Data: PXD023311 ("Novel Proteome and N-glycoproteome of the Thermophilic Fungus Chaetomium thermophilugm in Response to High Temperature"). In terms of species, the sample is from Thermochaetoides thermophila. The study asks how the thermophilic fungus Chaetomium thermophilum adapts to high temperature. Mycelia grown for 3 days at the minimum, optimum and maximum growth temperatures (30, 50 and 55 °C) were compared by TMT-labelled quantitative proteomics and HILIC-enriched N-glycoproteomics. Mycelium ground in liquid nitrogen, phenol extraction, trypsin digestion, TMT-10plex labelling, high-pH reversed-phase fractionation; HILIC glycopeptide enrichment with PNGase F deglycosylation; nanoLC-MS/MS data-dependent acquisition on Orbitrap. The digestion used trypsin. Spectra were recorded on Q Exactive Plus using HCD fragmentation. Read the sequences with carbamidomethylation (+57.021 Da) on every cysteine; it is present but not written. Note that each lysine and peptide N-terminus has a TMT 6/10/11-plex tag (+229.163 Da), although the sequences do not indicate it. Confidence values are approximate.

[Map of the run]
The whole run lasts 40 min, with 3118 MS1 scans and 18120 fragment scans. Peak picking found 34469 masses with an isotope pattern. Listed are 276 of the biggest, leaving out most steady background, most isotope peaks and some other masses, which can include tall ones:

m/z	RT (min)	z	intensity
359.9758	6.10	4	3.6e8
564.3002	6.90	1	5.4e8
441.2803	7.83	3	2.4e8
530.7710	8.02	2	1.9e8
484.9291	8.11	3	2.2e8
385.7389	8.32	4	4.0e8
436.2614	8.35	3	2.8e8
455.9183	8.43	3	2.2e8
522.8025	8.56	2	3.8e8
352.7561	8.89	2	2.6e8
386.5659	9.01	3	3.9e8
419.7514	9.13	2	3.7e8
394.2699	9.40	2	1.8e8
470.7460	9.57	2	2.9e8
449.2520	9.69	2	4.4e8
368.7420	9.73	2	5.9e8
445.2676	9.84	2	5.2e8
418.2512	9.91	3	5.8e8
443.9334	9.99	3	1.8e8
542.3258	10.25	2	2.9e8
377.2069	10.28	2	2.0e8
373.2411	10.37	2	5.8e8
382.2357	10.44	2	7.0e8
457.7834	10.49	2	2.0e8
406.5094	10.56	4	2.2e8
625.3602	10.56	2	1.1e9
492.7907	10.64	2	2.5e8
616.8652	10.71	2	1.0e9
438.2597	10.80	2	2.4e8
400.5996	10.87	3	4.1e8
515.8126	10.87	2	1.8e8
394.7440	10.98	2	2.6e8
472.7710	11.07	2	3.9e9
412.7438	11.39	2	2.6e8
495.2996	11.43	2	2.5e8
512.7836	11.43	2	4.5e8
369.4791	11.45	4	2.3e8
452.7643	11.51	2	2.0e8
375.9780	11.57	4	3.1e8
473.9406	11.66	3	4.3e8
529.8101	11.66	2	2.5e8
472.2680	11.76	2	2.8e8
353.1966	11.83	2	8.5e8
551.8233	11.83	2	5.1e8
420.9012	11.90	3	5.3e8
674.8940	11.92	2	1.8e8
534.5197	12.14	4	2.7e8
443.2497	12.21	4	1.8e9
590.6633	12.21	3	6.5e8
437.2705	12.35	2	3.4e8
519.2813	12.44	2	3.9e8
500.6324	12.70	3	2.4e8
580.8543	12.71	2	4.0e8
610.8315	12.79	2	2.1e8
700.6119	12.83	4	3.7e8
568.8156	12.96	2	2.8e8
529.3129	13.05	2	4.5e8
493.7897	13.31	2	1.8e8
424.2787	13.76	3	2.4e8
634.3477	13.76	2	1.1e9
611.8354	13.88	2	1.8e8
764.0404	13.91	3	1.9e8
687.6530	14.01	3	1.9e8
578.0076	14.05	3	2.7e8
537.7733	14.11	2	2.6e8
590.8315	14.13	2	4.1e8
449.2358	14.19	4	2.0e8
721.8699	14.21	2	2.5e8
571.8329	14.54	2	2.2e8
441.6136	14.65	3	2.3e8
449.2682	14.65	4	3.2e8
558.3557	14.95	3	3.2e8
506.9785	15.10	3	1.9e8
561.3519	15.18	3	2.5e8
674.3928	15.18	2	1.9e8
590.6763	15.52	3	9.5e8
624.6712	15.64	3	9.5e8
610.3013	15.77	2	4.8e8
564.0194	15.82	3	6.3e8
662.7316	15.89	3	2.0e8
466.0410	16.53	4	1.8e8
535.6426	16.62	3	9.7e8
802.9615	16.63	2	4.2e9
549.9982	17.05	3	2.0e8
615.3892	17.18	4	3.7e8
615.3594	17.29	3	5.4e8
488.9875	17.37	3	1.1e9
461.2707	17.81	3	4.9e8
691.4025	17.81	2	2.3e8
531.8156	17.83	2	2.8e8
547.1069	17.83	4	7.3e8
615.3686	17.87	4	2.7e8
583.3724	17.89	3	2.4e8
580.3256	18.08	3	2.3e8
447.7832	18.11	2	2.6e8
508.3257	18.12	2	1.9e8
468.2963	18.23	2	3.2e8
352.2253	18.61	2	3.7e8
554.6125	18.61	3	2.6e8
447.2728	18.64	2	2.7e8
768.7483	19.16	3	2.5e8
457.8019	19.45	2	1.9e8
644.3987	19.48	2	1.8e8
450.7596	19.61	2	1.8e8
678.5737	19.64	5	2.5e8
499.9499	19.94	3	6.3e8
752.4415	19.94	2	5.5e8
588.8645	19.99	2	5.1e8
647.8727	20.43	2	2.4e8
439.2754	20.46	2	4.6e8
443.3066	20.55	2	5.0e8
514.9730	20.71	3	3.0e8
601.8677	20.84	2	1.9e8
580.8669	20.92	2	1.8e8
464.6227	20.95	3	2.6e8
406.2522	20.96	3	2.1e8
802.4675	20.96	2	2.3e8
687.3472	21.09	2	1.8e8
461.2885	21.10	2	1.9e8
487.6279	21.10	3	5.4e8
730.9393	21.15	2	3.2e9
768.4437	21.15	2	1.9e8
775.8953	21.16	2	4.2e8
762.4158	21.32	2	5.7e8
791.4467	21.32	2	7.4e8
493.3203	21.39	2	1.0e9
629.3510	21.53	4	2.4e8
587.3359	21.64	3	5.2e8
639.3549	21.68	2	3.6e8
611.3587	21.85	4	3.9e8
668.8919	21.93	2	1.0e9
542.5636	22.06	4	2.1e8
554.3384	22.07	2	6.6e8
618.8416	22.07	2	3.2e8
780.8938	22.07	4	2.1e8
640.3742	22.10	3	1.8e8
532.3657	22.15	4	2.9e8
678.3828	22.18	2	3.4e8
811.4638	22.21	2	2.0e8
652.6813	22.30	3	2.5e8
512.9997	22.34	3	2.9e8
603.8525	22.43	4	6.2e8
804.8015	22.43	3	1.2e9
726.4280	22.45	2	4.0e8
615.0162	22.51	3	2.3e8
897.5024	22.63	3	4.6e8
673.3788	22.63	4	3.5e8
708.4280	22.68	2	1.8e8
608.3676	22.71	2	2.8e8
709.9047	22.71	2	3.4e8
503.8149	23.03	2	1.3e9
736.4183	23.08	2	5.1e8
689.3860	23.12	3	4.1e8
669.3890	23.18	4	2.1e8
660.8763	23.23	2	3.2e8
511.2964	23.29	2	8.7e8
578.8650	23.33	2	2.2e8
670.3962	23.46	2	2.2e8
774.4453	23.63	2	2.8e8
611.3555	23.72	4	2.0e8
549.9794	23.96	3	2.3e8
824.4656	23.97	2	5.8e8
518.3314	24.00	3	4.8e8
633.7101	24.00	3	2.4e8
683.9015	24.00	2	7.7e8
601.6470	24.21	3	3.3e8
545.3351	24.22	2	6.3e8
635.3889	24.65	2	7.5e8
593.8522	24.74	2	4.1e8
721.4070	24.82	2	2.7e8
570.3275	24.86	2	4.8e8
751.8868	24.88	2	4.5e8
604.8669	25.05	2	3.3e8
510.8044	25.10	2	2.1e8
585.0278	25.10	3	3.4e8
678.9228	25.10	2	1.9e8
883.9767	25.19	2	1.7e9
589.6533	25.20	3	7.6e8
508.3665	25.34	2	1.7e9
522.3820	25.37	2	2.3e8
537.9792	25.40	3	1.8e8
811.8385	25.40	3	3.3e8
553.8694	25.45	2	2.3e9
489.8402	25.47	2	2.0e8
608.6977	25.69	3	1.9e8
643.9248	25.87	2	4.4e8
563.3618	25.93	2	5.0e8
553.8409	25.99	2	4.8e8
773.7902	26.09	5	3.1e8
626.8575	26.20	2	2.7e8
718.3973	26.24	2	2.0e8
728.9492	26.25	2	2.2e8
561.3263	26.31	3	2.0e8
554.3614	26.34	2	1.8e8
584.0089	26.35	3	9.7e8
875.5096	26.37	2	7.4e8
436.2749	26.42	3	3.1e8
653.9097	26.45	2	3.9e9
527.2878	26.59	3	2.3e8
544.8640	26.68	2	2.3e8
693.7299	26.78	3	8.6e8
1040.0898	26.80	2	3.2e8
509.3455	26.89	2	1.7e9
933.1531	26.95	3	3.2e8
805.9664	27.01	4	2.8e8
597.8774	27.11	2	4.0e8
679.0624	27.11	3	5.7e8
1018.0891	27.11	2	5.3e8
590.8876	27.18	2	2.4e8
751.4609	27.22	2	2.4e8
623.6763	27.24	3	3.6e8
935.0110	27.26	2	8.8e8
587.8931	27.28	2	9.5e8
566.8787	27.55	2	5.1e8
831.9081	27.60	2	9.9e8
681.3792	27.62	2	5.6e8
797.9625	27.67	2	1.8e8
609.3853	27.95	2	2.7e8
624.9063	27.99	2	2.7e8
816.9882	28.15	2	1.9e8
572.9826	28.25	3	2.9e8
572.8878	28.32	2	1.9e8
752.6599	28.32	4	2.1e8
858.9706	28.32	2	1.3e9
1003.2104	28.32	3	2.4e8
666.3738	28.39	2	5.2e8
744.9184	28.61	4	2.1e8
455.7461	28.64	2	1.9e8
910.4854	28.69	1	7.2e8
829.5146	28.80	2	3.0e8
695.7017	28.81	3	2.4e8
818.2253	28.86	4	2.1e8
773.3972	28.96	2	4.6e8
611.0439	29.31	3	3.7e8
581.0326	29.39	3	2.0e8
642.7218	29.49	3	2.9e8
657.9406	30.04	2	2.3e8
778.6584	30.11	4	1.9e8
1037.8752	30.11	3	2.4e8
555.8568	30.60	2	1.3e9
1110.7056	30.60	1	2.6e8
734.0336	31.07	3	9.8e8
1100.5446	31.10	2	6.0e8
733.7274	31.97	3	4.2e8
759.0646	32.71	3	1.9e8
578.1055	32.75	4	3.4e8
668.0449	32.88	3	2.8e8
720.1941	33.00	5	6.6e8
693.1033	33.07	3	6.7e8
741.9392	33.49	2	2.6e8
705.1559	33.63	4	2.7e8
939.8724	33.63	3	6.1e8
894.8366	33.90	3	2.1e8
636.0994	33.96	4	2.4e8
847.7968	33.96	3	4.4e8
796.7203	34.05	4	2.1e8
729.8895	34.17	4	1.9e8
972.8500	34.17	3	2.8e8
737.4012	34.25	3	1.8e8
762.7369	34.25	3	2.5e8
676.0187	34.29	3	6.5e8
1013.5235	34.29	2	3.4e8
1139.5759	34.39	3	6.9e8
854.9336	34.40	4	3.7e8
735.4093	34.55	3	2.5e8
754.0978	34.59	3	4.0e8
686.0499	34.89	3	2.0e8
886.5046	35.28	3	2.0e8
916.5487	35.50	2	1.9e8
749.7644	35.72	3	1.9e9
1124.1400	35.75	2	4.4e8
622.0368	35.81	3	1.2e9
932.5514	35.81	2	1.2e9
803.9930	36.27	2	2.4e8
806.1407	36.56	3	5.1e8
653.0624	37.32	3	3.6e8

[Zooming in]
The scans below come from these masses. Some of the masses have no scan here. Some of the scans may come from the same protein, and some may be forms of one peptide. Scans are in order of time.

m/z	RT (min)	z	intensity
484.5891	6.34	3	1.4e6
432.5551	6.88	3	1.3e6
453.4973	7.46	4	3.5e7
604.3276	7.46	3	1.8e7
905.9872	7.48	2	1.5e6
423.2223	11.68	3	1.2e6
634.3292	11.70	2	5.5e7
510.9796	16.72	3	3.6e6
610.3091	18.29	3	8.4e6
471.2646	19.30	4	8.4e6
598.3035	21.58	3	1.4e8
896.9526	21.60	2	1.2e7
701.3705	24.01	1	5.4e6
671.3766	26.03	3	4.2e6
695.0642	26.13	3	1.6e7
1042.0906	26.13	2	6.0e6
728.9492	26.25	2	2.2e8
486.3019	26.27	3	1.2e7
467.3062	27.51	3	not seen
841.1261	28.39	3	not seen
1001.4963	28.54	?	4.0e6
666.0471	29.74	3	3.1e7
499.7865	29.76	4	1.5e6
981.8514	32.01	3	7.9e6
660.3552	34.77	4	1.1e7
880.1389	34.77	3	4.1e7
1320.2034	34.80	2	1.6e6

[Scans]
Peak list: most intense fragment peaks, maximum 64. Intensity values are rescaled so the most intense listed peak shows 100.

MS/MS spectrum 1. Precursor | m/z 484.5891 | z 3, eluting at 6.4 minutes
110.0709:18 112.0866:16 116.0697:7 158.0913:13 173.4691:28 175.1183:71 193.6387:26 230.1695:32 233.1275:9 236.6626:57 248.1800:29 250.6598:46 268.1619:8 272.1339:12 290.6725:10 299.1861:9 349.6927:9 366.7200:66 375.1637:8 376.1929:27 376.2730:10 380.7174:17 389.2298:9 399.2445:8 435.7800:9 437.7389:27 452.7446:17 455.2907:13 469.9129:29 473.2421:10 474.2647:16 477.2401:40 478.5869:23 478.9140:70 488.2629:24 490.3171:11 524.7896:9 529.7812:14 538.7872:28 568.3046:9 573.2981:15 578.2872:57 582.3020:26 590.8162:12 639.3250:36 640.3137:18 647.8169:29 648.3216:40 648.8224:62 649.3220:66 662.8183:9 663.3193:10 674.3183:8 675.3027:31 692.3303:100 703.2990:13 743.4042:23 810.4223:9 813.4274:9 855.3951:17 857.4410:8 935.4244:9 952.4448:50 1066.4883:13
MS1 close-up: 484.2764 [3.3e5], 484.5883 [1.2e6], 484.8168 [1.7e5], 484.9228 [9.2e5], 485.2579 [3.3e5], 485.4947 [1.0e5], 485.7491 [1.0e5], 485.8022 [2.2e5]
Proposed sequence: RNPYNTTSNR
Match confidence: confident
What each peak is: 112.0866: immonium R-NH3, 158.0913: y1-NH3, 175.1183: y1, 193.6387: b1++, 230.1695: cleaved tag, 250.6598: b2++, 272.1339: y2-NH3, 290.6725: b3-NH3++, 299.1861: b3++, 375.1637: int. NPY, 376.1929: y3, 380.7174: b4++, 437.7389: b5++, 477.2401: y4, 478.5869: precursor-H2O+++, 478.9140: precursor-NH3+++, 488.2629: b6++, 529.7812: b7-H2O++, 538.7872: b7++, 573.2981: b8-H2O++, 578.2872: y5, 582.3020: b8++, 639.3250: b9++, 674.3183: y6-H2O, 675.3027: y6-NH3, 692.3303: y6, 743.4042: b4-NH3, 855.3951: y7, 857.4410: b5-NH3, 935.4244: y8-NH3, 952.4448: y8, 1066.4883: y9

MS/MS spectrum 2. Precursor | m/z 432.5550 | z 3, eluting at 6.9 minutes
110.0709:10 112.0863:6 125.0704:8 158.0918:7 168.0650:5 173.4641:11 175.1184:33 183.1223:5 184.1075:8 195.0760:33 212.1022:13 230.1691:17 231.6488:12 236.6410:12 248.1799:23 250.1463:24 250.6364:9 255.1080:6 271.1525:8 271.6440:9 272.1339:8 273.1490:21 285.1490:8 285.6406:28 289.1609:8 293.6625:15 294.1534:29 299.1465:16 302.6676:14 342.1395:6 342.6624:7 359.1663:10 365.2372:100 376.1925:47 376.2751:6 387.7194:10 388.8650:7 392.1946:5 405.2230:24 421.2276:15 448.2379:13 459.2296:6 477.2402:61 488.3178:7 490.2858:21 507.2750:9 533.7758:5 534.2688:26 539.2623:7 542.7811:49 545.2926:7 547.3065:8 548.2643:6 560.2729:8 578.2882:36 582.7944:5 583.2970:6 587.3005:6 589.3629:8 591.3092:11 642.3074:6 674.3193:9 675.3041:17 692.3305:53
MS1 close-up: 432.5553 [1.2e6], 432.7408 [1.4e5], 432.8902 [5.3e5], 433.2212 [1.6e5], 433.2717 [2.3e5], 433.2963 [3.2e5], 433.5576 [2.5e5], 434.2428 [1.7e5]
Compared with scan 1, this peptide measures about 156.10 Da lighter. Shared peaks include scan 1's y1, y3, y4, y5 and y6.
Proposed sequence: NPYNTTSNR
Match confidence: confident
What each peak is: 112.0863: immonium R-NH3, 158.0918: y1-NH3, 175.1184: y1, 230.1691: cleaved tag, 271.1525: y2-H2O, 272.1339: y2-NH3, 289.1609: y2, 359.1663: y3-NH3, 376.1925: y3, 459.2296: y4-H2O, 477.2402: y4, 560.2729: y5-H2O, 578.2882: y5, 587.3005: b3-NH3, 674.3193: y6-H2O, 675.3041: y6-NH3, 692.3305: y6

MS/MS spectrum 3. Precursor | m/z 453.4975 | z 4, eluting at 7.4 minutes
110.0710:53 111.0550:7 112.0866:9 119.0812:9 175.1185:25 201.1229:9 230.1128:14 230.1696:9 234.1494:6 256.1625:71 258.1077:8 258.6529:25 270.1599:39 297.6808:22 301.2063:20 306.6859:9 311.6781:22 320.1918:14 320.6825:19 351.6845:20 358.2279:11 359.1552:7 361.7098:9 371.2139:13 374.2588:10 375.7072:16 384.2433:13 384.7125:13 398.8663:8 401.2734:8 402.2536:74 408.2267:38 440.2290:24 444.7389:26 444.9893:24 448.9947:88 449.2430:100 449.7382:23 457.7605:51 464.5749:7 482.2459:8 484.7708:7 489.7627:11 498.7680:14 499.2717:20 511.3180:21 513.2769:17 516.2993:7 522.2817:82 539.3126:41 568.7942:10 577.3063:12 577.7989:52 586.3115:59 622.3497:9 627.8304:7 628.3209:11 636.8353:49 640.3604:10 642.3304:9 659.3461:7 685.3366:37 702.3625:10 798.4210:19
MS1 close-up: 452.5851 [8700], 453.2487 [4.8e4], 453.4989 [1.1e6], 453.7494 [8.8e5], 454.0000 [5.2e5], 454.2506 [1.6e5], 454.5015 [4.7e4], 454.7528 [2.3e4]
Proposed sequence: ATHTQEVLGEQGRR
Match confidence: confident
What each peak is: 110.0710: immonium H, 112.0866: immonium R-NH3, 175.1185: y1, 230.1128: int. TQ, 230.1696: cleaved tag, 258.1077: int. QE, 258.6529: y4++, 270.1599: b3++, 301.2063: b1, 311.6781: b4-H2O++, 320.6825: b4++, 351.6845: y6++, 359.1552: int. TQE, 371.2139: y3-NH3, 374.2588: a2, 375.7072: b5-H2O++, 384.2433: b2-H2O, 384.7125: b5++, 402.2536: b2, 408.2267: y7++, 440.2290: b6-H2O++, 448.9947: precursor-H2O++++, 449.2430: precursor-H2O++++ isotope, 457.7605: y8++, 489.7627: b7-H2O++, 498.7680: b7++, 499.2717: y4-NH3, 511.3180: a3, 513.2769: y9-H2O++, 516.2993: y4, 522.2817: y9++, 539.3126: b3, 577.3063: y10-H2O++, 577.7989: y10-NH3++, 586.3115: y10++, 622.3497: b4-H2O, 627.8304: y11-H2O++, 628.3209: y5-NH3, 636.8353: y11++, 640.3604: b4, 685.3366: y6-NH3, 702.3625: y6, 798.4210: y7-NH3

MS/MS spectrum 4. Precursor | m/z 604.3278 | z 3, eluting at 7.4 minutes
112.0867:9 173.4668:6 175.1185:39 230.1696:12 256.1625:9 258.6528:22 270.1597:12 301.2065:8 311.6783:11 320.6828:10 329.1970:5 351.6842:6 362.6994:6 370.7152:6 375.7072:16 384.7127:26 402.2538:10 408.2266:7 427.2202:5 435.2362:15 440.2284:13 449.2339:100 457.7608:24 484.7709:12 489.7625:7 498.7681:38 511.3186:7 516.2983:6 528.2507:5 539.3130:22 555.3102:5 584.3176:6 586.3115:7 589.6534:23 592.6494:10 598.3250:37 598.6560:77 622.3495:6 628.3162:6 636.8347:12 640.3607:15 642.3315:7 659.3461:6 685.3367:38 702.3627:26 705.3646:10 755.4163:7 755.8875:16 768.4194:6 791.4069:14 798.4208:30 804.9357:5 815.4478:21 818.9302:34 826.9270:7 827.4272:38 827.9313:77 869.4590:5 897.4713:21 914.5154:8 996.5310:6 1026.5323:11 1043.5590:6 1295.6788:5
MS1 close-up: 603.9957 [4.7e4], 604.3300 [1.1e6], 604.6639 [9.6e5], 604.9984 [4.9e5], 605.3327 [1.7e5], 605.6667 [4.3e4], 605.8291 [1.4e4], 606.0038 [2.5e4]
The same neutral mass as scan 3, at another charge and at about the same time. Shared peaks include scan 3's y4, y4++, y6, y6++, y7++, y8++, y10++ and y11++.
Proposed sequence: ATHTQEVLGEQGRR
Match confidence: confident
What each peak is: 112.0867: immonium R-NH3, 175.1185: y1, 230.1696: cleaved tag, 258.6528: y4++, 270.1597: b3++, 301.2065: b1, 311.6783: b4-H2O++, 320.6828: b4++, 351.6842: y6++, 375.7072: b5-H2O++, 384.7127: b5++, 402.2538: b2, 408.2266: y7++, 440.2284: b6-H2O++, 449.2339: b6++, 457.7608: y8++, 489.7625: b7-H2O++, 498.7681: b7++, 511.3186: a3, 516.2983: y4, 539.3130: b3, 555.3102: b8++, 586.3115: y10++, 598.3250: precursor-H2O+++, 598.6560: precursor-NH3+++, 622.3495: b4-H2O, 628.3162: y5-NH3, 636.8347: y11++, 640.3607: b4, 685.3367: y6-NH3, 702.3627: y6, 705.3646: y12++, 755.8875: y13++, 768.4194: b5, 798.4208: y7-NH3, 815.4478: y7, 818.9302: b13++, 914.5154: y8, 996.5310: b7, 1026.5323: y9-NH3, 1043.5590: y9, 1295.6788: b10

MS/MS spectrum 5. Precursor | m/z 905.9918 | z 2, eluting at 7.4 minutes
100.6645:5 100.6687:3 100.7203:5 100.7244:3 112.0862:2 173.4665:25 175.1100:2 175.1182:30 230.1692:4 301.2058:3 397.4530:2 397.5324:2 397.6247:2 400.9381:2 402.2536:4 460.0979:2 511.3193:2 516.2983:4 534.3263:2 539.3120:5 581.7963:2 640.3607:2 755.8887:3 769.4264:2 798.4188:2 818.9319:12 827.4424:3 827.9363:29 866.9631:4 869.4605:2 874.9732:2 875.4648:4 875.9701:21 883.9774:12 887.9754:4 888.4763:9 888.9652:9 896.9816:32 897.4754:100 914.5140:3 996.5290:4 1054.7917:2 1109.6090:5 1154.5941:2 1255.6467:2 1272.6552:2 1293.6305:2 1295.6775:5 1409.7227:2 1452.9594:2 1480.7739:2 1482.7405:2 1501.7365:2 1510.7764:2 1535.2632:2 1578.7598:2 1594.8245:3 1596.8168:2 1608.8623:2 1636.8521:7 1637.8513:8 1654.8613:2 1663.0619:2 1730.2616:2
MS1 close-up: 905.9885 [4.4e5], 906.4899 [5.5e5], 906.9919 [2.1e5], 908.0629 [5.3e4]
The same neutral mass as scan 4, at another charge and at about the same time. Shared peaks include that scan's b4, b7, b10, b13++, y1, y4, y8 and y13++.
Proposed sequence: ATHTQEVLGEQGRR
Match confidence: confident
What each peak is: 112.0862: immonium R-NH3, 175.1182: y1, 230.1692: cleaved tag, 301.2058: b1, 402.2536: b2, 511.3193: a3, 516.2983: y4, 539.3120: b3, 640.3607: b4, 755.8887: y13++, 798.4188: y7-NH3, 818.9319: b13++, 896.9816: precursor-H2O++, 914.5140: y8, 996.5290: b7, 1109.6090: b8, 1154.5941: y10-NH3, 1255.6467: y11-NH3, 1272.6552: y11, 1295.6775: b10, 1409.7227: y12, 1510.7764: y13, 1608.8623: a13, 1636.8521: b13, 1637.8513: b13 isotope

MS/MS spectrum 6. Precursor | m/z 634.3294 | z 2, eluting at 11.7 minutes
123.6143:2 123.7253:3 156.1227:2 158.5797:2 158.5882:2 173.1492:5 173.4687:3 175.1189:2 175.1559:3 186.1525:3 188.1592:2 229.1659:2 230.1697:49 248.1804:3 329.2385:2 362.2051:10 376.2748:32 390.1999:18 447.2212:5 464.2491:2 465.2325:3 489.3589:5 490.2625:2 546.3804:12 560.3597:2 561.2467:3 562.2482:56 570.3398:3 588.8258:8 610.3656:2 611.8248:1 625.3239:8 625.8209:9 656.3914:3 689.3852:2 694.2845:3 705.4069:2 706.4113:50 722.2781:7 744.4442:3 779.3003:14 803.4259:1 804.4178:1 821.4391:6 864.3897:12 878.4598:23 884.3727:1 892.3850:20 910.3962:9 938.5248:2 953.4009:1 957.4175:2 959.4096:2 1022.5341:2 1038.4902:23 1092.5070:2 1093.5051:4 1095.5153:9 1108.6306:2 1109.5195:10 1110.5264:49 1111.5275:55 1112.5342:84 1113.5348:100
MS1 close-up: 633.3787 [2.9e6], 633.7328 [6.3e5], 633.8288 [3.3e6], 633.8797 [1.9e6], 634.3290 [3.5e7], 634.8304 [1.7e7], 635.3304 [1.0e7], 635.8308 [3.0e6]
Proposed sequence: CGDCGIK
Match confidence: confident
What each peak is: 230.1697: cleaved tag, 362.2051: a1, 376.2748: y1, 390.1999: b1, 447.2212: b2, 489.3589: y2, 546.3804: y3, 562.2482: b3, 625.3239: precursor-H2O++, 625.8209: precursor-NH3++, 689.3852: y4-NH3, 694.2845: a4, 706.4113: y4, 722.2781: b4, 779.3003: b5, 803.4259: y5-H2O, 804.4178: y5-NH3, 821.4391: y5, 864.3897: a6, 878.4598: y6, 892.3850: b6

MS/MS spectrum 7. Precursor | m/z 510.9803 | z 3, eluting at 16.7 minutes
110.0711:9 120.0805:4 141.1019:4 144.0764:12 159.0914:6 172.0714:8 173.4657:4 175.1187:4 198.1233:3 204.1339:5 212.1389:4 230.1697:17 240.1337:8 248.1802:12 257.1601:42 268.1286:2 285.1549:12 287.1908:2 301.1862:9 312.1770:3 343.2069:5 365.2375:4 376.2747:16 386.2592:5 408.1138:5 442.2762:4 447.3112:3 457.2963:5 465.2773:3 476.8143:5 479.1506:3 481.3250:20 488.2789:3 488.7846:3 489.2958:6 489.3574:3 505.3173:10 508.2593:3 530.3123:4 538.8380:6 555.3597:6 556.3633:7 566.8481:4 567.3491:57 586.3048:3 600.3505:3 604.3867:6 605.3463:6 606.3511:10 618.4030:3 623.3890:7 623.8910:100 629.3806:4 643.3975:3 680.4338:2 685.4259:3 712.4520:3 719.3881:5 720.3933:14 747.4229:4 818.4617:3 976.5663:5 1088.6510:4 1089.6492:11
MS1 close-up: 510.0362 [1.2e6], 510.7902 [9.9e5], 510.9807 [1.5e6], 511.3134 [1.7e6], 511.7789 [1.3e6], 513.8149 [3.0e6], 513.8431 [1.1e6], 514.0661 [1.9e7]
Proposed sequence: unknown

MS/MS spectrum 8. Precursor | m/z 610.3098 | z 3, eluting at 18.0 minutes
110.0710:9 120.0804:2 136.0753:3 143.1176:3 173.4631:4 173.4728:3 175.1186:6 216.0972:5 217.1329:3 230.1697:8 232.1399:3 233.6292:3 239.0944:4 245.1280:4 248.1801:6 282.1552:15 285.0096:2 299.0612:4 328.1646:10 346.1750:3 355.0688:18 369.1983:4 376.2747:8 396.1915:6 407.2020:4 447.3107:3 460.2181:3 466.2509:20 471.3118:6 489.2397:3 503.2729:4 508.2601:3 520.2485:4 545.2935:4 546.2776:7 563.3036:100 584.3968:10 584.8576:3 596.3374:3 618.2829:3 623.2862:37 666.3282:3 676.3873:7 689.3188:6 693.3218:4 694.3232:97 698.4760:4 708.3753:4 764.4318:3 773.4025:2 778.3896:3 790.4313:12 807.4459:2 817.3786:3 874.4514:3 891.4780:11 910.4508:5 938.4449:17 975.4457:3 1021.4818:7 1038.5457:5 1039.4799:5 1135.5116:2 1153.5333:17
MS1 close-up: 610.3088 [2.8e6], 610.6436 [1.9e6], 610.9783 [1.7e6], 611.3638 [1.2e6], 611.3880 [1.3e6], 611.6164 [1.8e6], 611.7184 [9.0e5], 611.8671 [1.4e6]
Proposed sequence: DYDAPFTNIPPHGR
Match confidence: confident
What each peak is: 110.0710: immonium H, 120.0804: immonium F, 136.0753: immonium Y, 175.1186: y1, 216.0972: int. TN, 217.1329: int. PF-CO, 230.1697: cleaved tag, 232.1399: y2, 233.6292: y4++, 245.1280: int. PF, 282.1552: y5++, 328.1646: int. PFT-H2O, 346.1750: int. PFT, 369.1983: y3, 460.2181: int. PFTN, 466.2509: y4, 508.2601: b2, 546.2776: y5-NH3, 563.3036: y5, 623.2862: b3, 666.3282: a4, 676.3873: y6, 694.3232: b4, 773.4025: y7-NH3, 790.4313: y7, 874.4514: y8-NH3, 891.4780: y8, 910.4508: a6, 938.4449: b6, 1021.4818: b7-H2O, 1038.5457: y9, 1153.5333: b8

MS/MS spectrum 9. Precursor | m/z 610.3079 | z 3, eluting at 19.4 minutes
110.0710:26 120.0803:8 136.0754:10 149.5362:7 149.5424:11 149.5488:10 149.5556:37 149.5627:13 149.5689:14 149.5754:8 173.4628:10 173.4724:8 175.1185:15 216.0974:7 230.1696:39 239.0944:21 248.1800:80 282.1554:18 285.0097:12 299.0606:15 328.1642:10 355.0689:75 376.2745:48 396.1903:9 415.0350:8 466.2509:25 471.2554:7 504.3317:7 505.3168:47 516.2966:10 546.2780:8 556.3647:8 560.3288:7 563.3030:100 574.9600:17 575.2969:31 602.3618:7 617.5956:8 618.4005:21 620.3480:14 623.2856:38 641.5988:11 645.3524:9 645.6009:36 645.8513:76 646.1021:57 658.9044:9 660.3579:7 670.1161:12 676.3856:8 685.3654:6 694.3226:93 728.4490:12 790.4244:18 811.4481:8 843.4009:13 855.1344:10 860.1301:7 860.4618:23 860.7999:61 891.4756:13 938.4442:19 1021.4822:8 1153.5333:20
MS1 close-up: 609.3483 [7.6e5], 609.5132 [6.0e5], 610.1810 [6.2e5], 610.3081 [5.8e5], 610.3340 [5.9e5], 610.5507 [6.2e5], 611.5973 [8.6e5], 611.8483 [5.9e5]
The same precursor as scan 8. The peaks in common include scan 8's b8, y1, y4, y5, y5++, y6, y7 and y8.
Proposed sequence: DYDAPFTNIPPHGR
Match confidence: confident
What each peak is: 110.0710: immonium H, 120.0803: immonium F, 136.0754: immonium Y, 175.1185: y1, 230.1696: cleaved tag, 282.1554: y5++, 466.2509: y4, 546.2780: y5-NH3, 563.3030: y5, 623.2856: b3, 676.3856: y6, 694.3226: b4, 790.4244: y7, 891.4756: y8, 938.4442: b6, 1021.4822: b7-H2O, 1153.5333: b8

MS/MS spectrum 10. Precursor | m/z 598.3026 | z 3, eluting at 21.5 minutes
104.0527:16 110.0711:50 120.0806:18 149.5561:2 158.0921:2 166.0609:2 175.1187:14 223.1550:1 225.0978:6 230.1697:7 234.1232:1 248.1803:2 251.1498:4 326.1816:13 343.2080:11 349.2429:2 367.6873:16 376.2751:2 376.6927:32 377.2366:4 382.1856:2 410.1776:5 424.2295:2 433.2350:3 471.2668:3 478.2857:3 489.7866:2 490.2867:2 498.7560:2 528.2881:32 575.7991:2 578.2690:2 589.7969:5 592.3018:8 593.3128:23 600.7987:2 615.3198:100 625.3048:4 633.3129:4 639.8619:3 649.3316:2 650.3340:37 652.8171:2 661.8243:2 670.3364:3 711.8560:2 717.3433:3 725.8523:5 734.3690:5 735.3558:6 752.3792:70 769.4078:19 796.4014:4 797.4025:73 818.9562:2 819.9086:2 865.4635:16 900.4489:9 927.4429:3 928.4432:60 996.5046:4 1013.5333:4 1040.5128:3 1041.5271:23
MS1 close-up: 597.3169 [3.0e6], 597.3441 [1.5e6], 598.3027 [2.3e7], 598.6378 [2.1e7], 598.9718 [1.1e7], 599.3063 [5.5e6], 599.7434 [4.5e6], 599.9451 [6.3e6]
Proposed sequence: FTDGFMIHSGQPAR
Match confidence: confident
What each peak is: 104.0527: immonium M, 110.0711: immonium H, 120.0806: immonium F, 158.0921: y1-NH3, 175.1187: y1, 223.1550: int. IH-CO, 225.0978: int. HS, 230.1697: cleaved tag, 251.1498: int. IH, 326.1816: y3-NH3, 343.2080: y3, 349.2429: a1, 367.6873: y7-H2O++, 376.6927: y7++, 377.2366: b1, 410.1776: int. HSGQ, 424.2295: y8-H2O++, 433.2350: y8++, 471.2668: y4, 478.2857: b2, 498.7560: y9++, 528.2881: y5, 589.7969: b8++, 592.3018: precursor-H2O+++, 593.3128: b3, 600.7987: y11++, 615.3198: y6, 633.3129: b9++, 650.3340: b4, 652.8171: b10-H2O++, 661.8243: b10++, 717.3433: b11-NH3++, 725.8523: b11++, 734.3690: y7-H2O, 735.3558: y7-NH3, 752.3792: y7, 769.4078: a5, 797.4025: b5, 865.4635: y8, 900.4489: a6, 928.4432: b6, 996.5046: y9, 1013.5333: a7, 1041.5271: b7

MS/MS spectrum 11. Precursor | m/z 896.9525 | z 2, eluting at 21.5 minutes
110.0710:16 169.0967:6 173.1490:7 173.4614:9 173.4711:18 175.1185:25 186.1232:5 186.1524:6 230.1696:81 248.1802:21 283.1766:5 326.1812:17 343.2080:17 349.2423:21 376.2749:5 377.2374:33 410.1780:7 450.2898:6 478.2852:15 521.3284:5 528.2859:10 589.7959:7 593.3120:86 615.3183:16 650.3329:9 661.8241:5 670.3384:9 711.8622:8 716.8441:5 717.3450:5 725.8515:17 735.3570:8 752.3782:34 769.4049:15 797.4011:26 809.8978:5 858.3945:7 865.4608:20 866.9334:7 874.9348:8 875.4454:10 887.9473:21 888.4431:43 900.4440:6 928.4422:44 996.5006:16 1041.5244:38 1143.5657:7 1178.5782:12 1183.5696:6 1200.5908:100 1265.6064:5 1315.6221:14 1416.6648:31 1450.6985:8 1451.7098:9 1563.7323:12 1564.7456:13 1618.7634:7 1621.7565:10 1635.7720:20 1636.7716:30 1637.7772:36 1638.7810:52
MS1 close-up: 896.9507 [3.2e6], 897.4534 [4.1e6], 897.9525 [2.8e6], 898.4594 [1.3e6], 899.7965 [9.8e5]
The same neutral mass as scan 10, at another charge and at about the same time. Shared peaks include that scan's b11++, y1, y3, y5, y6, y7, y8 and y9.
Proposed sequence: FTDGFMIHSGQPAR
Match confidence: confident
What each peak is: 110.0710: immonium H, 169.0967: int. PA, 175.1185: y1, 230.1696: cleaved tag, 326.1812: y3-NH3, 343.2080: y3, 349.2423: a1, 377.2374: b1, 410.1780: int. HSGQ, 450.2898: a2, 478.2852: b2, 528.2859: y5, 589.7959: b8++, 593.3120: b3, 615.3183: y6, 650.3329: b4, 661.8241: b10++, 716.8441: b11-H2O++, 717.3450: b11-H2O++ isotope, 725.8515: b11++, 735.3570: y7-NH3, 752.3782: y7, 769.4049: a5, 797.4011: b5, 809.8978: b13++, 865.4608: y8, 887.9473: precursor-H2O++, 888.4431: precursor-NH3++, 900.4440: a6, 928.4422: b6, 996.5006: y9, 1041.5244: b7, 1143.5657: y10, 1178.5782: b8, 1183.5696: y11-NH3, 1200.5908: y11, 1265.6064: b9, 1315.6221: y12, 1416.6648: y13, 1450.6985: b11, 1451.7098: b11 isotope

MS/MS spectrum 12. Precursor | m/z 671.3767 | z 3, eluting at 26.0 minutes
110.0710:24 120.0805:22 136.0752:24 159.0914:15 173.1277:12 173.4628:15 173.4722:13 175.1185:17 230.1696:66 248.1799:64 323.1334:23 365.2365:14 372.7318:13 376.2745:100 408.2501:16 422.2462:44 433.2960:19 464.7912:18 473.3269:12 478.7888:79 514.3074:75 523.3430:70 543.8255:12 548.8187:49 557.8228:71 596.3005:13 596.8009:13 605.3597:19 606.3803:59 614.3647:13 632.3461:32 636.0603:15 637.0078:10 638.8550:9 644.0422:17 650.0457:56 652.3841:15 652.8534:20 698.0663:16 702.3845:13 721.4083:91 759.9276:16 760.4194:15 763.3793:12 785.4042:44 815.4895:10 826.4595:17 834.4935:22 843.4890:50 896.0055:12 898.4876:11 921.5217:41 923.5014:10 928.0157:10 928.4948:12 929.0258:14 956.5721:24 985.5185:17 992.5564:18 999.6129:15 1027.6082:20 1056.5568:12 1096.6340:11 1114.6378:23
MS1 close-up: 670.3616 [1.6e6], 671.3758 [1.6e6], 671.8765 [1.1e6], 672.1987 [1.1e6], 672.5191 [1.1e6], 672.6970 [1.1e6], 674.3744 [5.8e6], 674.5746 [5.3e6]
Proposed sequence: RSEGIALASLDM(+15.99)FK
Match confidence: confident
What each peak is: 120.0805: immonium F, 230.1696: cleaved tag, 376.2745: y1, 422.2462: b6++, 478.7888: b7++, 514.3074: b8++, 523.3430: y2, 548.8187: b9-H2O++, 557.8228: b9++, 605.3597: b10-H2O++, 606.3803: y3-CH4SO, 614.3647: b10++, 650.0457: precursor-CH4SO+++, 721.4083: y4-CH4SO, 785.4042: y4, 815.4895: a6, 826.4595: b6-NH3, 834.4935: y5-CH4SO, 843.4890: b6, 898.4876: y5, 921.5217: y6-CH4SO, 956.5721: b7, 985.5185: y6, 992.5564: y7-CH4SO, 999.6129: a8, 1027.6082: b8, 1056.5568: y7, 1096.6340: b9-H2O, 1114.6378: b9

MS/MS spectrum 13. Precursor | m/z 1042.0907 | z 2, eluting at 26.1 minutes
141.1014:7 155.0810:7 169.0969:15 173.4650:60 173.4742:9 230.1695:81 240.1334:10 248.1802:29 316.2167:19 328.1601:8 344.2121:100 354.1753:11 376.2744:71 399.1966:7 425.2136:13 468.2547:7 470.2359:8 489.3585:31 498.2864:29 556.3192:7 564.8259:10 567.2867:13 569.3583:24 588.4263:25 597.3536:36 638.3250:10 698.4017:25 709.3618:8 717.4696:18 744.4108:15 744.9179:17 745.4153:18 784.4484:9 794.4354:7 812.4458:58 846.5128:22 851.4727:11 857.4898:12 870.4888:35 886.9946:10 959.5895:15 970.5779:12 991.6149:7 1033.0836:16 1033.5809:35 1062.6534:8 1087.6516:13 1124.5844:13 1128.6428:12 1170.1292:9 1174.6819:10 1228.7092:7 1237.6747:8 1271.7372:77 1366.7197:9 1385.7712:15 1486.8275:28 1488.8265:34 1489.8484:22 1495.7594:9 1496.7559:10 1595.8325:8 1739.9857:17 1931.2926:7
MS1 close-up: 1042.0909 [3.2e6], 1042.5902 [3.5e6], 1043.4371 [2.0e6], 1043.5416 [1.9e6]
Proposed sequence: NPGVTNPSGAIEEVIK
Match confidence: confident
What each peak is: 155.0810: int. PG, 230.1695: cleaved tag, 316.2167: a1, 344.2121: b1, 376.2744: y1, 489.3585: y2, 498.2864: b3, 569.3583: a4, 588.4263: y3, 597.3536: b4, 698.4017: b5, 717.4696: y4, 784.4484: y13-H2O++, 794.4354: b6-H2O, 812.4458: b6, 846.5128: y5, 870.4888: y15++, 959.5895: y6, 1033.0836: precursor-H2O++, 1033.5809: precursor-NH3++, 1087.6516: y8, 1124.5844: b10, 1174.6819: y9, 1237.6747: b11, 1271.7372: y10, 1366.7197: b12, 1385.7712: y11, 1486.8275: y12, 1495.7594: b13, 1496.7559: b13 isotope

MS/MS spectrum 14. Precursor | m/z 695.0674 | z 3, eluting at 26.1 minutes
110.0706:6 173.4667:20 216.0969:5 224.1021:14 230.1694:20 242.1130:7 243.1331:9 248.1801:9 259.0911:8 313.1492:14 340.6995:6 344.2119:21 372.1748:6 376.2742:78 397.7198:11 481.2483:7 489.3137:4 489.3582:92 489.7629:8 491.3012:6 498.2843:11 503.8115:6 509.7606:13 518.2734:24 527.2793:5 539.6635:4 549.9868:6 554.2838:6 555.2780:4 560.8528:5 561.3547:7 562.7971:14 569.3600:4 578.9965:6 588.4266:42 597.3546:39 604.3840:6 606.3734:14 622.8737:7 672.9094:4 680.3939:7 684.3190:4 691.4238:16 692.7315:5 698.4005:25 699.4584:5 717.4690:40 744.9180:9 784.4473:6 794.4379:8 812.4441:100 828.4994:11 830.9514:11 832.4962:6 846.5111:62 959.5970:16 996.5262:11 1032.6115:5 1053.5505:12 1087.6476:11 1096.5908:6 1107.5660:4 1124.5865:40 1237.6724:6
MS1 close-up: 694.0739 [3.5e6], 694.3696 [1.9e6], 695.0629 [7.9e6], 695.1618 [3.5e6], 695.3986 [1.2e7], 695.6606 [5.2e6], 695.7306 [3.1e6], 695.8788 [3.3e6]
Same neutral mass as scan 13, in a different charge state and at about the same time. Recurring here: that scan's b11, y1, y2, y3, y4, y5, y6 and y8.
Proposed sequence: NPGVTNPSGAIEEVIK
Match confidence: fairly confident
What each peak is: 216.0969: int. TN, 224.1021: int. PSG-H2O, 230.1694: cleaved tag, 242.1130: int. PSG, 243.1331: int. IE, 259.0911: int. EE, 313.1492: int. TNP, 344.2119: b1, 372.1748: int. IEE, 376.2742: y1, 489.3582: y2, 498.2843: b3, 555.2780: int. PSGAIE, 569.3600: a4, 588.4266: y3, 597.3546: b4, 680.3939: b5-H2O, 698.4005: b5, 699.4584: y4-H2O, 717.4690: y4, 784.4473: y13-H2O++, 794.4379: b6-H2O, 812.4441: b6, 828.4994: y5-H2O, 846.5111: y5, 959.5970: y6, 996.5262: b8, 1053.5505: b9, 1087.6476: y8, 1096.5908: a10, 1107.5660: b10-NH3, 1124.5865: b10, 1237.6724: b11

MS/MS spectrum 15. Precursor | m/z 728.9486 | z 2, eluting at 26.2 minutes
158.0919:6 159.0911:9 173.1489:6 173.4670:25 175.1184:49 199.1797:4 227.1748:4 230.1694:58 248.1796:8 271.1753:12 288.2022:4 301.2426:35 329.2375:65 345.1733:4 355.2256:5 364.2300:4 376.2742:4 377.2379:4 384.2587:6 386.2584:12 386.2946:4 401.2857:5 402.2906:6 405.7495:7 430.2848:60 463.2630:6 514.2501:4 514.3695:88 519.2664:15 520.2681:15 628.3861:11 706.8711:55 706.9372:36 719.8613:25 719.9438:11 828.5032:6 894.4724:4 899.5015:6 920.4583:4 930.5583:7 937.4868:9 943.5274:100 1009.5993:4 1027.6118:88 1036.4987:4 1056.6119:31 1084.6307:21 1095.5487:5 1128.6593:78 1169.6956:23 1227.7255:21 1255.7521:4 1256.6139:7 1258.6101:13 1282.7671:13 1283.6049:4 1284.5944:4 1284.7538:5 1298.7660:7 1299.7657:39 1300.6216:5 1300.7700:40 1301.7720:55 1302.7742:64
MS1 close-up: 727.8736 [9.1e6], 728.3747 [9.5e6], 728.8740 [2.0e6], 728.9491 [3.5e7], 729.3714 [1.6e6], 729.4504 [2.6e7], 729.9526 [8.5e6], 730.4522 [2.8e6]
Proposed sequence: VTPTVTDIIIR
Match confidence: confident
What each peak is: 158.0919: y1-NH3, 175.1184: y1, 199.1797: int. II-CO, 227.1748: int. II, 230.1694: cleaved tag, 271.1753: y2-NH3, 288.2022: y2, 301.2426: a1, 329.2375: b1, 384.2587: y3-NH3, 401.2857: y3, 402.2906: a2, 430.2848: b2, 514.2501: int. PTVTD, 514.3695: y4, 628.3861: b4, 719.9438: precursor-H2O++, 828.5032: b6, 930.5583: y8, 943.5274: b7, 1009.5993: y9-H2O, 1027.6118: y9, 1056.6119: b8, 1128.6593: y10, 1169.6956: b9, 1282.7671: b10

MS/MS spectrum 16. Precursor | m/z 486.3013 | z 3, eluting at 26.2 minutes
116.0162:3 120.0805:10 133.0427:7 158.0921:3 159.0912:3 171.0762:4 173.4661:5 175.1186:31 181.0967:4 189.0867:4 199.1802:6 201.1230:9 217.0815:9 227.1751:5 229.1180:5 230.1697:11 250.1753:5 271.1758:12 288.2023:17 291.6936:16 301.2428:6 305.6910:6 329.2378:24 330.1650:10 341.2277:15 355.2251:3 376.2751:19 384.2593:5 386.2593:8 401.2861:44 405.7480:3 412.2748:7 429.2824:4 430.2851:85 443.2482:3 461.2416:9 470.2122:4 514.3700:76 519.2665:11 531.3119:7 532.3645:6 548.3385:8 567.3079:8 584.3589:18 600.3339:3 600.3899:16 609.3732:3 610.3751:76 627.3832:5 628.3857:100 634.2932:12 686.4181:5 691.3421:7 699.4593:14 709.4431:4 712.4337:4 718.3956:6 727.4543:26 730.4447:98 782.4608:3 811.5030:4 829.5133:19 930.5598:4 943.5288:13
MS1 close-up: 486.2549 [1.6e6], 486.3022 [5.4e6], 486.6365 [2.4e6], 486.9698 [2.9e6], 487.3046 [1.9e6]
The same neutral mass as scan 15, at another charge and at about the same time. Shared peaks include that scan's b2, b4, b7, y1, y2, y3, y4 and y8.
Proposed sequence: VTPTVTDIIIR
Match confidence: confident
What each peak is: 158.0921: y1-NH3, 175.1186: y1, 189.0867: int. TD-CO, 199.1802: int. II-CO, 201.1230: int. TV, 217.0815: int. TD, 227.1751: int. II, 229.1180: int. DI, 230.1697: cleaved tag, 271.1758: y2-NH3, 288.2023: y2, 301.2428: a1, 329.2378: b1, 330.1650: int. TDI, 384.2593: y3-NH3, 401.2861: y3, 412.2748: b2-H2O, 430.2851: b2, 443.2482: int. TDII, 514.3700: y4, 600.3899: a4, 610.3751: b4-H2O, 628.3857: b4, 699.4593: a5, 709.4431: b5-H2O, 712.4337: y6-H2O, 727.4543: b5, 730.4447: y6, 811.5030: y7-H2O, 829.5133: y7, 930.5598: y8, 943.5288: b7

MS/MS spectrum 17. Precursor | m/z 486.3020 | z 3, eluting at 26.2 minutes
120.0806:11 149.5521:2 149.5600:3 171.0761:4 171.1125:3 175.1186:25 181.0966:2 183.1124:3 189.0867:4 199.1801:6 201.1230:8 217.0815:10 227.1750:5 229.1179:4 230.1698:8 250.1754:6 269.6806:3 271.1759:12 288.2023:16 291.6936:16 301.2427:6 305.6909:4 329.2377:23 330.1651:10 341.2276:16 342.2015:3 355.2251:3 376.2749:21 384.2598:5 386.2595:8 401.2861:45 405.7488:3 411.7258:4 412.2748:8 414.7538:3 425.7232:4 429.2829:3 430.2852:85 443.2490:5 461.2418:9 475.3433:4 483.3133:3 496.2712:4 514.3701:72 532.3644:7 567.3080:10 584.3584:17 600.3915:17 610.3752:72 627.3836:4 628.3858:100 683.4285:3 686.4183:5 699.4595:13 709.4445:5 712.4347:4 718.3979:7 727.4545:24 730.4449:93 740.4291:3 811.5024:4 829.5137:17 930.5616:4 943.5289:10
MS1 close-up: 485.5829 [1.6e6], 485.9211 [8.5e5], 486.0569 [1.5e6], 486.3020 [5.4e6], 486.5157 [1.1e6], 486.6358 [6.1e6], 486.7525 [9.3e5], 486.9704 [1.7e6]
The same neutral mass as scan 15, in a different charge state and at about the same time. The peaks in common include that scan's b2, b4, b7, y1, y2, y3, y4 and y8.
Proposed sequence: VTPTVTDIIIR
Match confidence: confident
What each peak is: 175.1186: y1, 183.1124: int. TV-H2O, 189.0867: int. TD-CO, 199.1801: int. II-CO, 201.1230: int. TV, 217.0815: int. TD, 227.1750: int. II, 229.1179: int. DI, 230.1698: cleaved tag, 271.1759: y2-NH3, 288.2023: y2, 301.2427: a1, 329.2377: b1, 330.1651: int. TDI, 342.2015: int. DII, 384.2598: y3-NH3, 401.2861: y3, 412.2748: b2-H2O, 430.2852: b2, 443.2490: int. TDII, 514.3701: y4, 600.3915: a4, 610.3752: b4-H2O, 628.3858: b4, 699.4595: a5, 709.4445: b5-H2O, 712.4347: y6-H2O, 727.4545: b5, 730.4449: y6, 811.5024: y7-H2O, 829.5137: y7, 930.5616: y8, 943.5289: b7

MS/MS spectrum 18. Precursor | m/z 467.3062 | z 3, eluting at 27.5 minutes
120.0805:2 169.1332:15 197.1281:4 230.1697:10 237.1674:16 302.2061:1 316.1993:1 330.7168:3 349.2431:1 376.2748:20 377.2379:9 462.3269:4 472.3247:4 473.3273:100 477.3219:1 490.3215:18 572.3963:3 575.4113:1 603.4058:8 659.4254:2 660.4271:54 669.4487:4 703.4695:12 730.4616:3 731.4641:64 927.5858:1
Proposed sequence: FIIGAPVPK
Match confidence: confident
What each peak is: 120.0805: immonium F, 169.1332: int. PV-CO, 197.1281: int. PV, 230.1697: cleaved tag, 237.1674: y2++, 349.2431: a1, 376.2748: y1, 377.2379: b1, 462.3269: a2, 473.3273: y2, 490.3215: b2, 572.3963: y3, 575.4113: a3, 603.4058: b3, 660.4271: b4, 669.4487: y4, 703.4695: a5, 731.4641: b5, 927.5858: b7

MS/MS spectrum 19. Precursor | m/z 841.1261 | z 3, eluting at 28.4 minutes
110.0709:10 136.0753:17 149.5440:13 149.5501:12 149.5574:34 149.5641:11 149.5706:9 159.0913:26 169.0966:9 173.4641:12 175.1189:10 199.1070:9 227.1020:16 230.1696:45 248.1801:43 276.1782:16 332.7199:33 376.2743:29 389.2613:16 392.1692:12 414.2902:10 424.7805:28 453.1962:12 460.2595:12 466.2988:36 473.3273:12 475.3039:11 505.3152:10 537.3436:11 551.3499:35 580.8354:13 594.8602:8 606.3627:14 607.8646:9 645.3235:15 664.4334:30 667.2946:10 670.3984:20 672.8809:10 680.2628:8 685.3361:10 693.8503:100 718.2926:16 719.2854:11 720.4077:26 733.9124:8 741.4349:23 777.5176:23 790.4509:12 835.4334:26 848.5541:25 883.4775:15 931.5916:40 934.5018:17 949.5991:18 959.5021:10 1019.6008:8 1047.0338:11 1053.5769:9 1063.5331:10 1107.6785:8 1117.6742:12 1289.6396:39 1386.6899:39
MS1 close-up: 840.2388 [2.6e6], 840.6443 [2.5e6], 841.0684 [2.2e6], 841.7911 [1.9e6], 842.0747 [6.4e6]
Proposed sequence: IAHLLATWPPEEVDNTEK
Match confidence: confident
What each peak is: 110.0709: immonium H, 159.0913: immonium W, 199.1070: int. PE-CO, 227.1020: int. PE, 230.1696: cleaved tag, 276.1782: b3++, 332.7199: b4++, 376.2743: y1, 389.2613: b5++, 414.2902: b2, 424.7805: b6++, 453.1962: int. PPEE, 466.2988: b7-H2O++, 475.3039: b7++, 505.3152: y2, 551.3499: b3, 606.3627: y3, 607.8646: b9-H2O++, 645.3235: y9++, 664.4334: b4, 667.2946: int. PPEEVD, 685.3361: y10-NH3++, 693.8503: y10++, 720.4077: y4, 777.5176: b5, 835.4334: y5, 848.5541: b6, 931.5916: b7-H2O, 934.5018: y6, 949.5991: b7, 1117.6742: b8-H2O, 1289.6396: y9, 1386.6899: y10

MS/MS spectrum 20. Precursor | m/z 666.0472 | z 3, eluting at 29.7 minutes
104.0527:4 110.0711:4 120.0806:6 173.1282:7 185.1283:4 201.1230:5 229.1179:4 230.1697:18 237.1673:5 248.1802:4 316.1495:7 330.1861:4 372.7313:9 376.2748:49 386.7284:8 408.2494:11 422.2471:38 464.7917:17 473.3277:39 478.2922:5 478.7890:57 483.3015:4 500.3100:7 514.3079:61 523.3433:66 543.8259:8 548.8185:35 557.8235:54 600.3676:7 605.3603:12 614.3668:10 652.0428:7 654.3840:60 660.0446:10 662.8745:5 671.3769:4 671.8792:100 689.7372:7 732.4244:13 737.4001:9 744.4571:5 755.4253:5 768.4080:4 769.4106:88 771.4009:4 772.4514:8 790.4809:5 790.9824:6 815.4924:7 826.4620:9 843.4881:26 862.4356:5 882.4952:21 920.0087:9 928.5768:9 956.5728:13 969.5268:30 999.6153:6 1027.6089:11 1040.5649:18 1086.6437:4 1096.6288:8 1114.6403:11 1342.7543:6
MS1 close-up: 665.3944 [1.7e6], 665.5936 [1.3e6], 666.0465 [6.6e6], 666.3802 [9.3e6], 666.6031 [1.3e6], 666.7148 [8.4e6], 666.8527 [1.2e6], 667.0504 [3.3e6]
Compared with scan 12, this peptide measures about 15.99 Da lighter. The peaks in common include scan 12's b7++, b8, b8++, b9, b9++, b10++, y1 and y2. Moved by the same mass: that scan's y4 to 769.4106, y5 to 882.4952, y6 to 969.5268, y7 to 1040.5649.
Proposed sequence: RSEGIALASLDMFK
Match confidence: confident
What each peak is: 104.0527: immonium M, 120.0806: immonium F, 173.1282: int. SL-CO, 185.1283: int. IA, 201.1230: int. SL, 229.1179: int. LD, 230.1697: cleaved tag, 316.1495: int. SLD, 330.1861: b4++, 376.2748: y1, 386.7284: b5++, 422.2471: b6++, 478.7890: b7++, 514.3079: b8++, 523.3433: y2, 548.8185: b9-H2O++, 557.8235: b9++, 605.3603: b10-H2O++, 614.3668: b10++, 654.3840: y3, 660.0446: precursor-H2O+++, 662.8745: b11-H2O++, 671.8792: b11++, 737.4001: b12++, 744.4571: a5, 755.4253: b5-NH3, 769.4106: y4, 772.4514: b5, 815.4924: a6, 826.4620: b6-NH3, 843.4881: b6, 882.4952: y5, 928.5768: a7, 956.5728: b7, 969.5268: y6, 999.6153: a8, 1027.6089: b8, 1040.5649: y7, 1086.6437: a9, 1096.6288: b9-H2O, 1114.6403: b9, 1342.7543: b11

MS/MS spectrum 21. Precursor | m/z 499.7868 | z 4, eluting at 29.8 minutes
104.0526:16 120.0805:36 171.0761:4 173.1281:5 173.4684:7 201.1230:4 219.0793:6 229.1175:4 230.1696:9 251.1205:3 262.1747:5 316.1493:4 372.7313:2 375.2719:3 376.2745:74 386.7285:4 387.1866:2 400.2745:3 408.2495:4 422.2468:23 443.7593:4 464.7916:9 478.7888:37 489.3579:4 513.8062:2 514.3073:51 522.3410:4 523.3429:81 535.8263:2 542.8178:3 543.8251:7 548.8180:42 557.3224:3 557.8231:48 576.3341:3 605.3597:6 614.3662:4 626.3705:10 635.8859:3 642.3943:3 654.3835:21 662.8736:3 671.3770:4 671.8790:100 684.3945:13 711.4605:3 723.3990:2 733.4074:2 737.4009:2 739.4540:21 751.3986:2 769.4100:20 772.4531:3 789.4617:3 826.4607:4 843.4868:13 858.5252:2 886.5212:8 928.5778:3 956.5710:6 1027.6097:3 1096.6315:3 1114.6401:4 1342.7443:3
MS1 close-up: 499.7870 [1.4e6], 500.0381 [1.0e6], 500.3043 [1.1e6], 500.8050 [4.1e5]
Same neutral mass as scan 20, at another charge and at about the same time. The peaks in common include that scan's b10++, b11, b11++, b12++, y1, y2, y3 and y4.
Proposed sequence: RSEGIALASLDMFK
Match confidence: confident
What each peak is: 104.0526: immonium M, 120.0805: immonium F, 173.1281: int. SL-CO, 201.1230: int. SL, 229.1175: int. LD, 230.1696: cleaved tag, 262.1747: y2++, 316.1493: int. SLD, 376.2745: y1, 386.7285: b5++, 387.1866: int. SEGI, 422.2468: b6++, 478.7888: b7++, 514.3073: b8++, 523.3429: y2, 548.8180: b9-H2O++, 557.8231: b9++, 605.3597: b10-H2O++, 614.3662: b10++, 654.3835: y3, 662.8736: b11-H2O++, 671.8790: b11++, 737.4009: b12++, 751.3986: y4-H2O, 769.4100: y4, 772.4531: b5, 826.4607: b6-NH3, 843.4868: b6, 928.5778: a7, 956.5710: b7, 1027.6097: b8, 1096.6315: b9-H2O, 1114.6401: b9, 1342.7443: b11

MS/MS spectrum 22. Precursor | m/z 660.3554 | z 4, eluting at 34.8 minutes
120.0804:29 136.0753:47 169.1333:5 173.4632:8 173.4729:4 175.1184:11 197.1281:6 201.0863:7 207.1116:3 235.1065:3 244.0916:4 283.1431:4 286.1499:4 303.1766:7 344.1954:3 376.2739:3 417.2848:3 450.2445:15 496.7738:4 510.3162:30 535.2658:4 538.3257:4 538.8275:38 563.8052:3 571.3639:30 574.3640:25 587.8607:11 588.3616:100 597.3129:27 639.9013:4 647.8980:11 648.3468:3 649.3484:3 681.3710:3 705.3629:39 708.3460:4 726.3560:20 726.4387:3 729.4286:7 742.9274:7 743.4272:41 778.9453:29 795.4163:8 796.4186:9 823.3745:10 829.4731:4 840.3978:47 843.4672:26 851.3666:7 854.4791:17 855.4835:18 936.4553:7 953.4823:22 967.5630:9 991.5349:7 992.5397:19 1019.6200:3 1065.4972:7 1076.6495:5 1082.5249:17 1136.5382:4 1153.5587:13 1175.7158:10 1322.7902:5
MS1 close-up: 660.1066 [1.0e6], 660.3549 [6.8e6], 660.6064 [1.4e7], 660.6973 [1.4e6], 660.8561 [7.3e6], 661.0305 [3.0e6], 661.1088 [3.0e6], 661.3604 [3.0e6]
Proposed sequence: KFVADGVFYAELNEFFQR
Match confidence: confident
What each peak is: 120.0804: immonium F, 136.0753: immonium Y, 175.1184: y1, 201.0863: int. AE, 207.1116: int. YA-CO, 235.1065: int. YA, 244.0916: int. NE, 286.1499: y2-NH3, 303.1766: y2, 417.2848: b3++, 450.2445: y3, 510.3162: b5++, 538.8275: b6++, 588.3616: b7++, 597.3129: y4, 708.3460: y5-H2O, 726.3560: y5, 743.4272: b9++, 778.9453: b10++, 823.3745: y6-NH3, 840.3978: y6, 843.4672: b11++, 936.4553: y7-NH3, 953.4823: y7, 1019.6200: b5, 1065.4972: y8-NH3, 1076.6495: b6, 1082.5249: y8, 1136.5382: y9-NH3, 1153.5587: y9, 1175.7158: b7, 1322.7902: b8

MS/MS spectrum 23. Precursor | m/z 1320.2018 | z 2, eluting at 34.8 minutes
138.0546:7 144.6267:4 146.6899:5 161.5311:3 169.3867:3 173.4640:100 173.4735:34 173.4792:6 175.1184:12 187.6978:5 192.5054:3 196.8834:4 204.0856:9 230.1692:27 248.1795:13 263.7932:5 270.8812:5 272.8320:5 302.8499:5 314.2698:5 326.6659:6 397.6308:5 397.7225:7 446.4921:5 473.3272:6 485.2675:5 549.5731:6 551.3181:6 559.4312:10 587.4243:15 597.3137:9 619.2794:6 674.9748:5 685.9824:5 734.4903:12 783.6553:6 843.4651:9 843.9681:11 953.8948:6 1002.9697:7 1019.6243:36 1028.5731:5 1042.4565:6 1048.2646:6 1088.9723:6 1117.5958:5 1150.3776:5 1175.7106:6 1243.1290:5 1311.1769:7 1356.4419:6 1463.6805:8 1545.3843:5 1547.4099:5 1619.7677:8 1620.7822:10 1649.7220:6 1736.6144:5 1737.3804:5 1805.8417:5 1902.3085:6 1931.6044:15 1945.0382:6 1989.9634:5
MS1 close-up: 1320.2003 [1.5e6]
Proposed sequence: KFVADGVFYAELNEFFQR picked at isotope +1
Match confidence: fairly confident
What each peak is: 175.1184: y1, 230.1692: cleaved tag, 559.4312: a1, 587.4243: b1, 597.3137: y4, 734.4903: b2, 843.4651: b11++, 843.9681: b11++ isotope, 1019.6243: b5, 1175.7106: b7, 1311.1769: precursor-NH3++, 1463.6805: y11, 1619.7677: y13, 1620.7822: y13 isotope, 1805.8417: y15

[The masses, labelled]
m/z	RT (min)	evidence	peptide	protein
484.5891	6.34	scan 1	RNPYNTTSNR	Ribosomal protein l34-like protein (G0SFN0)
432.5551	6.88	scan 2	NPYNTTSNR	Ribosomal protein l34-like protein (G0SFN0)
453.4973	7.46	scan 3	ATHTQEVLGEQGRR	40S ribosomal protein S3 (G0S6I7)
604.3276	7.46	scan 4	ATHTQEVLGEQGRR	40S ribosomal protein S3 (G0S6I7)
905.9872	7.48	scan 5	ATHTQEVLGEQGRR	40S ribosomal protein S3 (G0S6I7)
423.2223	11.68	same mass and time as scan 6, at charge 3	CGDCGIK	Ribosomal protein l34-like protein (G0SFN0)
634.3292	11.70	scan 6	CGDCGIK	Ribosomal protein l34-like protein (G0SFN0)
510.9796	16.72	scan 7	unknown	-
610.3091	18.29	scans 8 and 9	DYDAPFTNIPPHGR	Uracil catabolism protein (G0S764)
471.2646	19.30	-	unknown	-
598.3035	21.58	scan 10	FTDGFMIHSGQPAR	40S ribosomal protein S3 (G0S6I7)
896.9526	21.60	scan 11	FTDGFMIHSGQPAR	40S ribosomal protein S3 (G0S6I7)
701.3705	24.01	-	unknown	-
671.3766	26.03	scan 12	RSEGIALASLDM(+15.99)FK	Uracil catabolism protein (G0S764)
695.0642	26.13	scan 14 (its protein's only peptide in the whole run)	NPGVTNPSGAIEEVIK	tRNA nucleotidyltransferase-like protein (G0S630) (rests on one peptide)
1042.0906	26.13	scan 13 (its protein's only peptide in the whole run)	NPGVTNPSGAIEEVIK	tRNA nucleotidyltransferase-like protein (G0S630) (rests on one peptide)
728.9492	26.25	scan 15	VTPTVTDIIIR	40S ribosomal protein S3 (G0S6I7)
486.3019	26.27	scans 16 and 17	VTPTVTDIIIR	40S ribosomal protein S3 (G0S6I7)
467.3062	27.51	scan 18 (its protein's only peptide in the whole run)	FIIGAPVPK	Cytochrome c oxidase assembly protein COX20, mitochondrial (G0S2Y6) (rests on one peptide)
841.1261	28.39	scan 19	IAHLLATWPPEEVDNTEK	Uracil catabolism protein (G0S764)
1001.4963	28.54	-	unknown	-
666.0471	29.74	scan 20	RSEGIALASLDMFK	Uracil catabolism protein (G0S764)
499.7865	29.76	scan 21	RSEGIALASLDMFK	Uracil catabolism protein (G0S764)
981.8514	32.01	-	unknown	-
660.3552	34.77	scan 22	KFVADGVFYAELNEFFQR	40S ribosomal protein S3 (G0S6I7)
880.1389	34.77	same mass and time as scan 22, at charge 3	KFVADGVFYAELNEFFQR	40S ribosomal protein S3 (G0S6I7)
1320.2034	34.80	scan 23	KFVADGVFYAELNEFFQR picked at isotope +1	40S ribosomal protein S3 (G0S6I7)

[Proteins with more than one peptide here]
- Scans 1, 2 and 6: 3 peptides of Ribosomal protein l34-like protein (CTHT_0071430, G0SFN0, Chaetomium thermophilum). These scans cover residues 11-20 and 45-51 of its 119 residues.
- Scans 3, 4, 5, 10, 11, 15, 16, 17, 22 and 23: 4 peptides of 40S ribosomal protein S3 (CTHT_0026360, G0S6I7, Chaetomium thermophilum). These scans cover residues 13-30, 44-68 and 155-168 of its 254 residues.
- Scans 8, 9, 12, 19, 20 and 21: 3 peptides of Uracil catabolism protein (CTHT_0027580, G0S764, Chaetomium thermophilum). These scans cover residues 139-152, 164-181 and 216-229 of its 547 residues.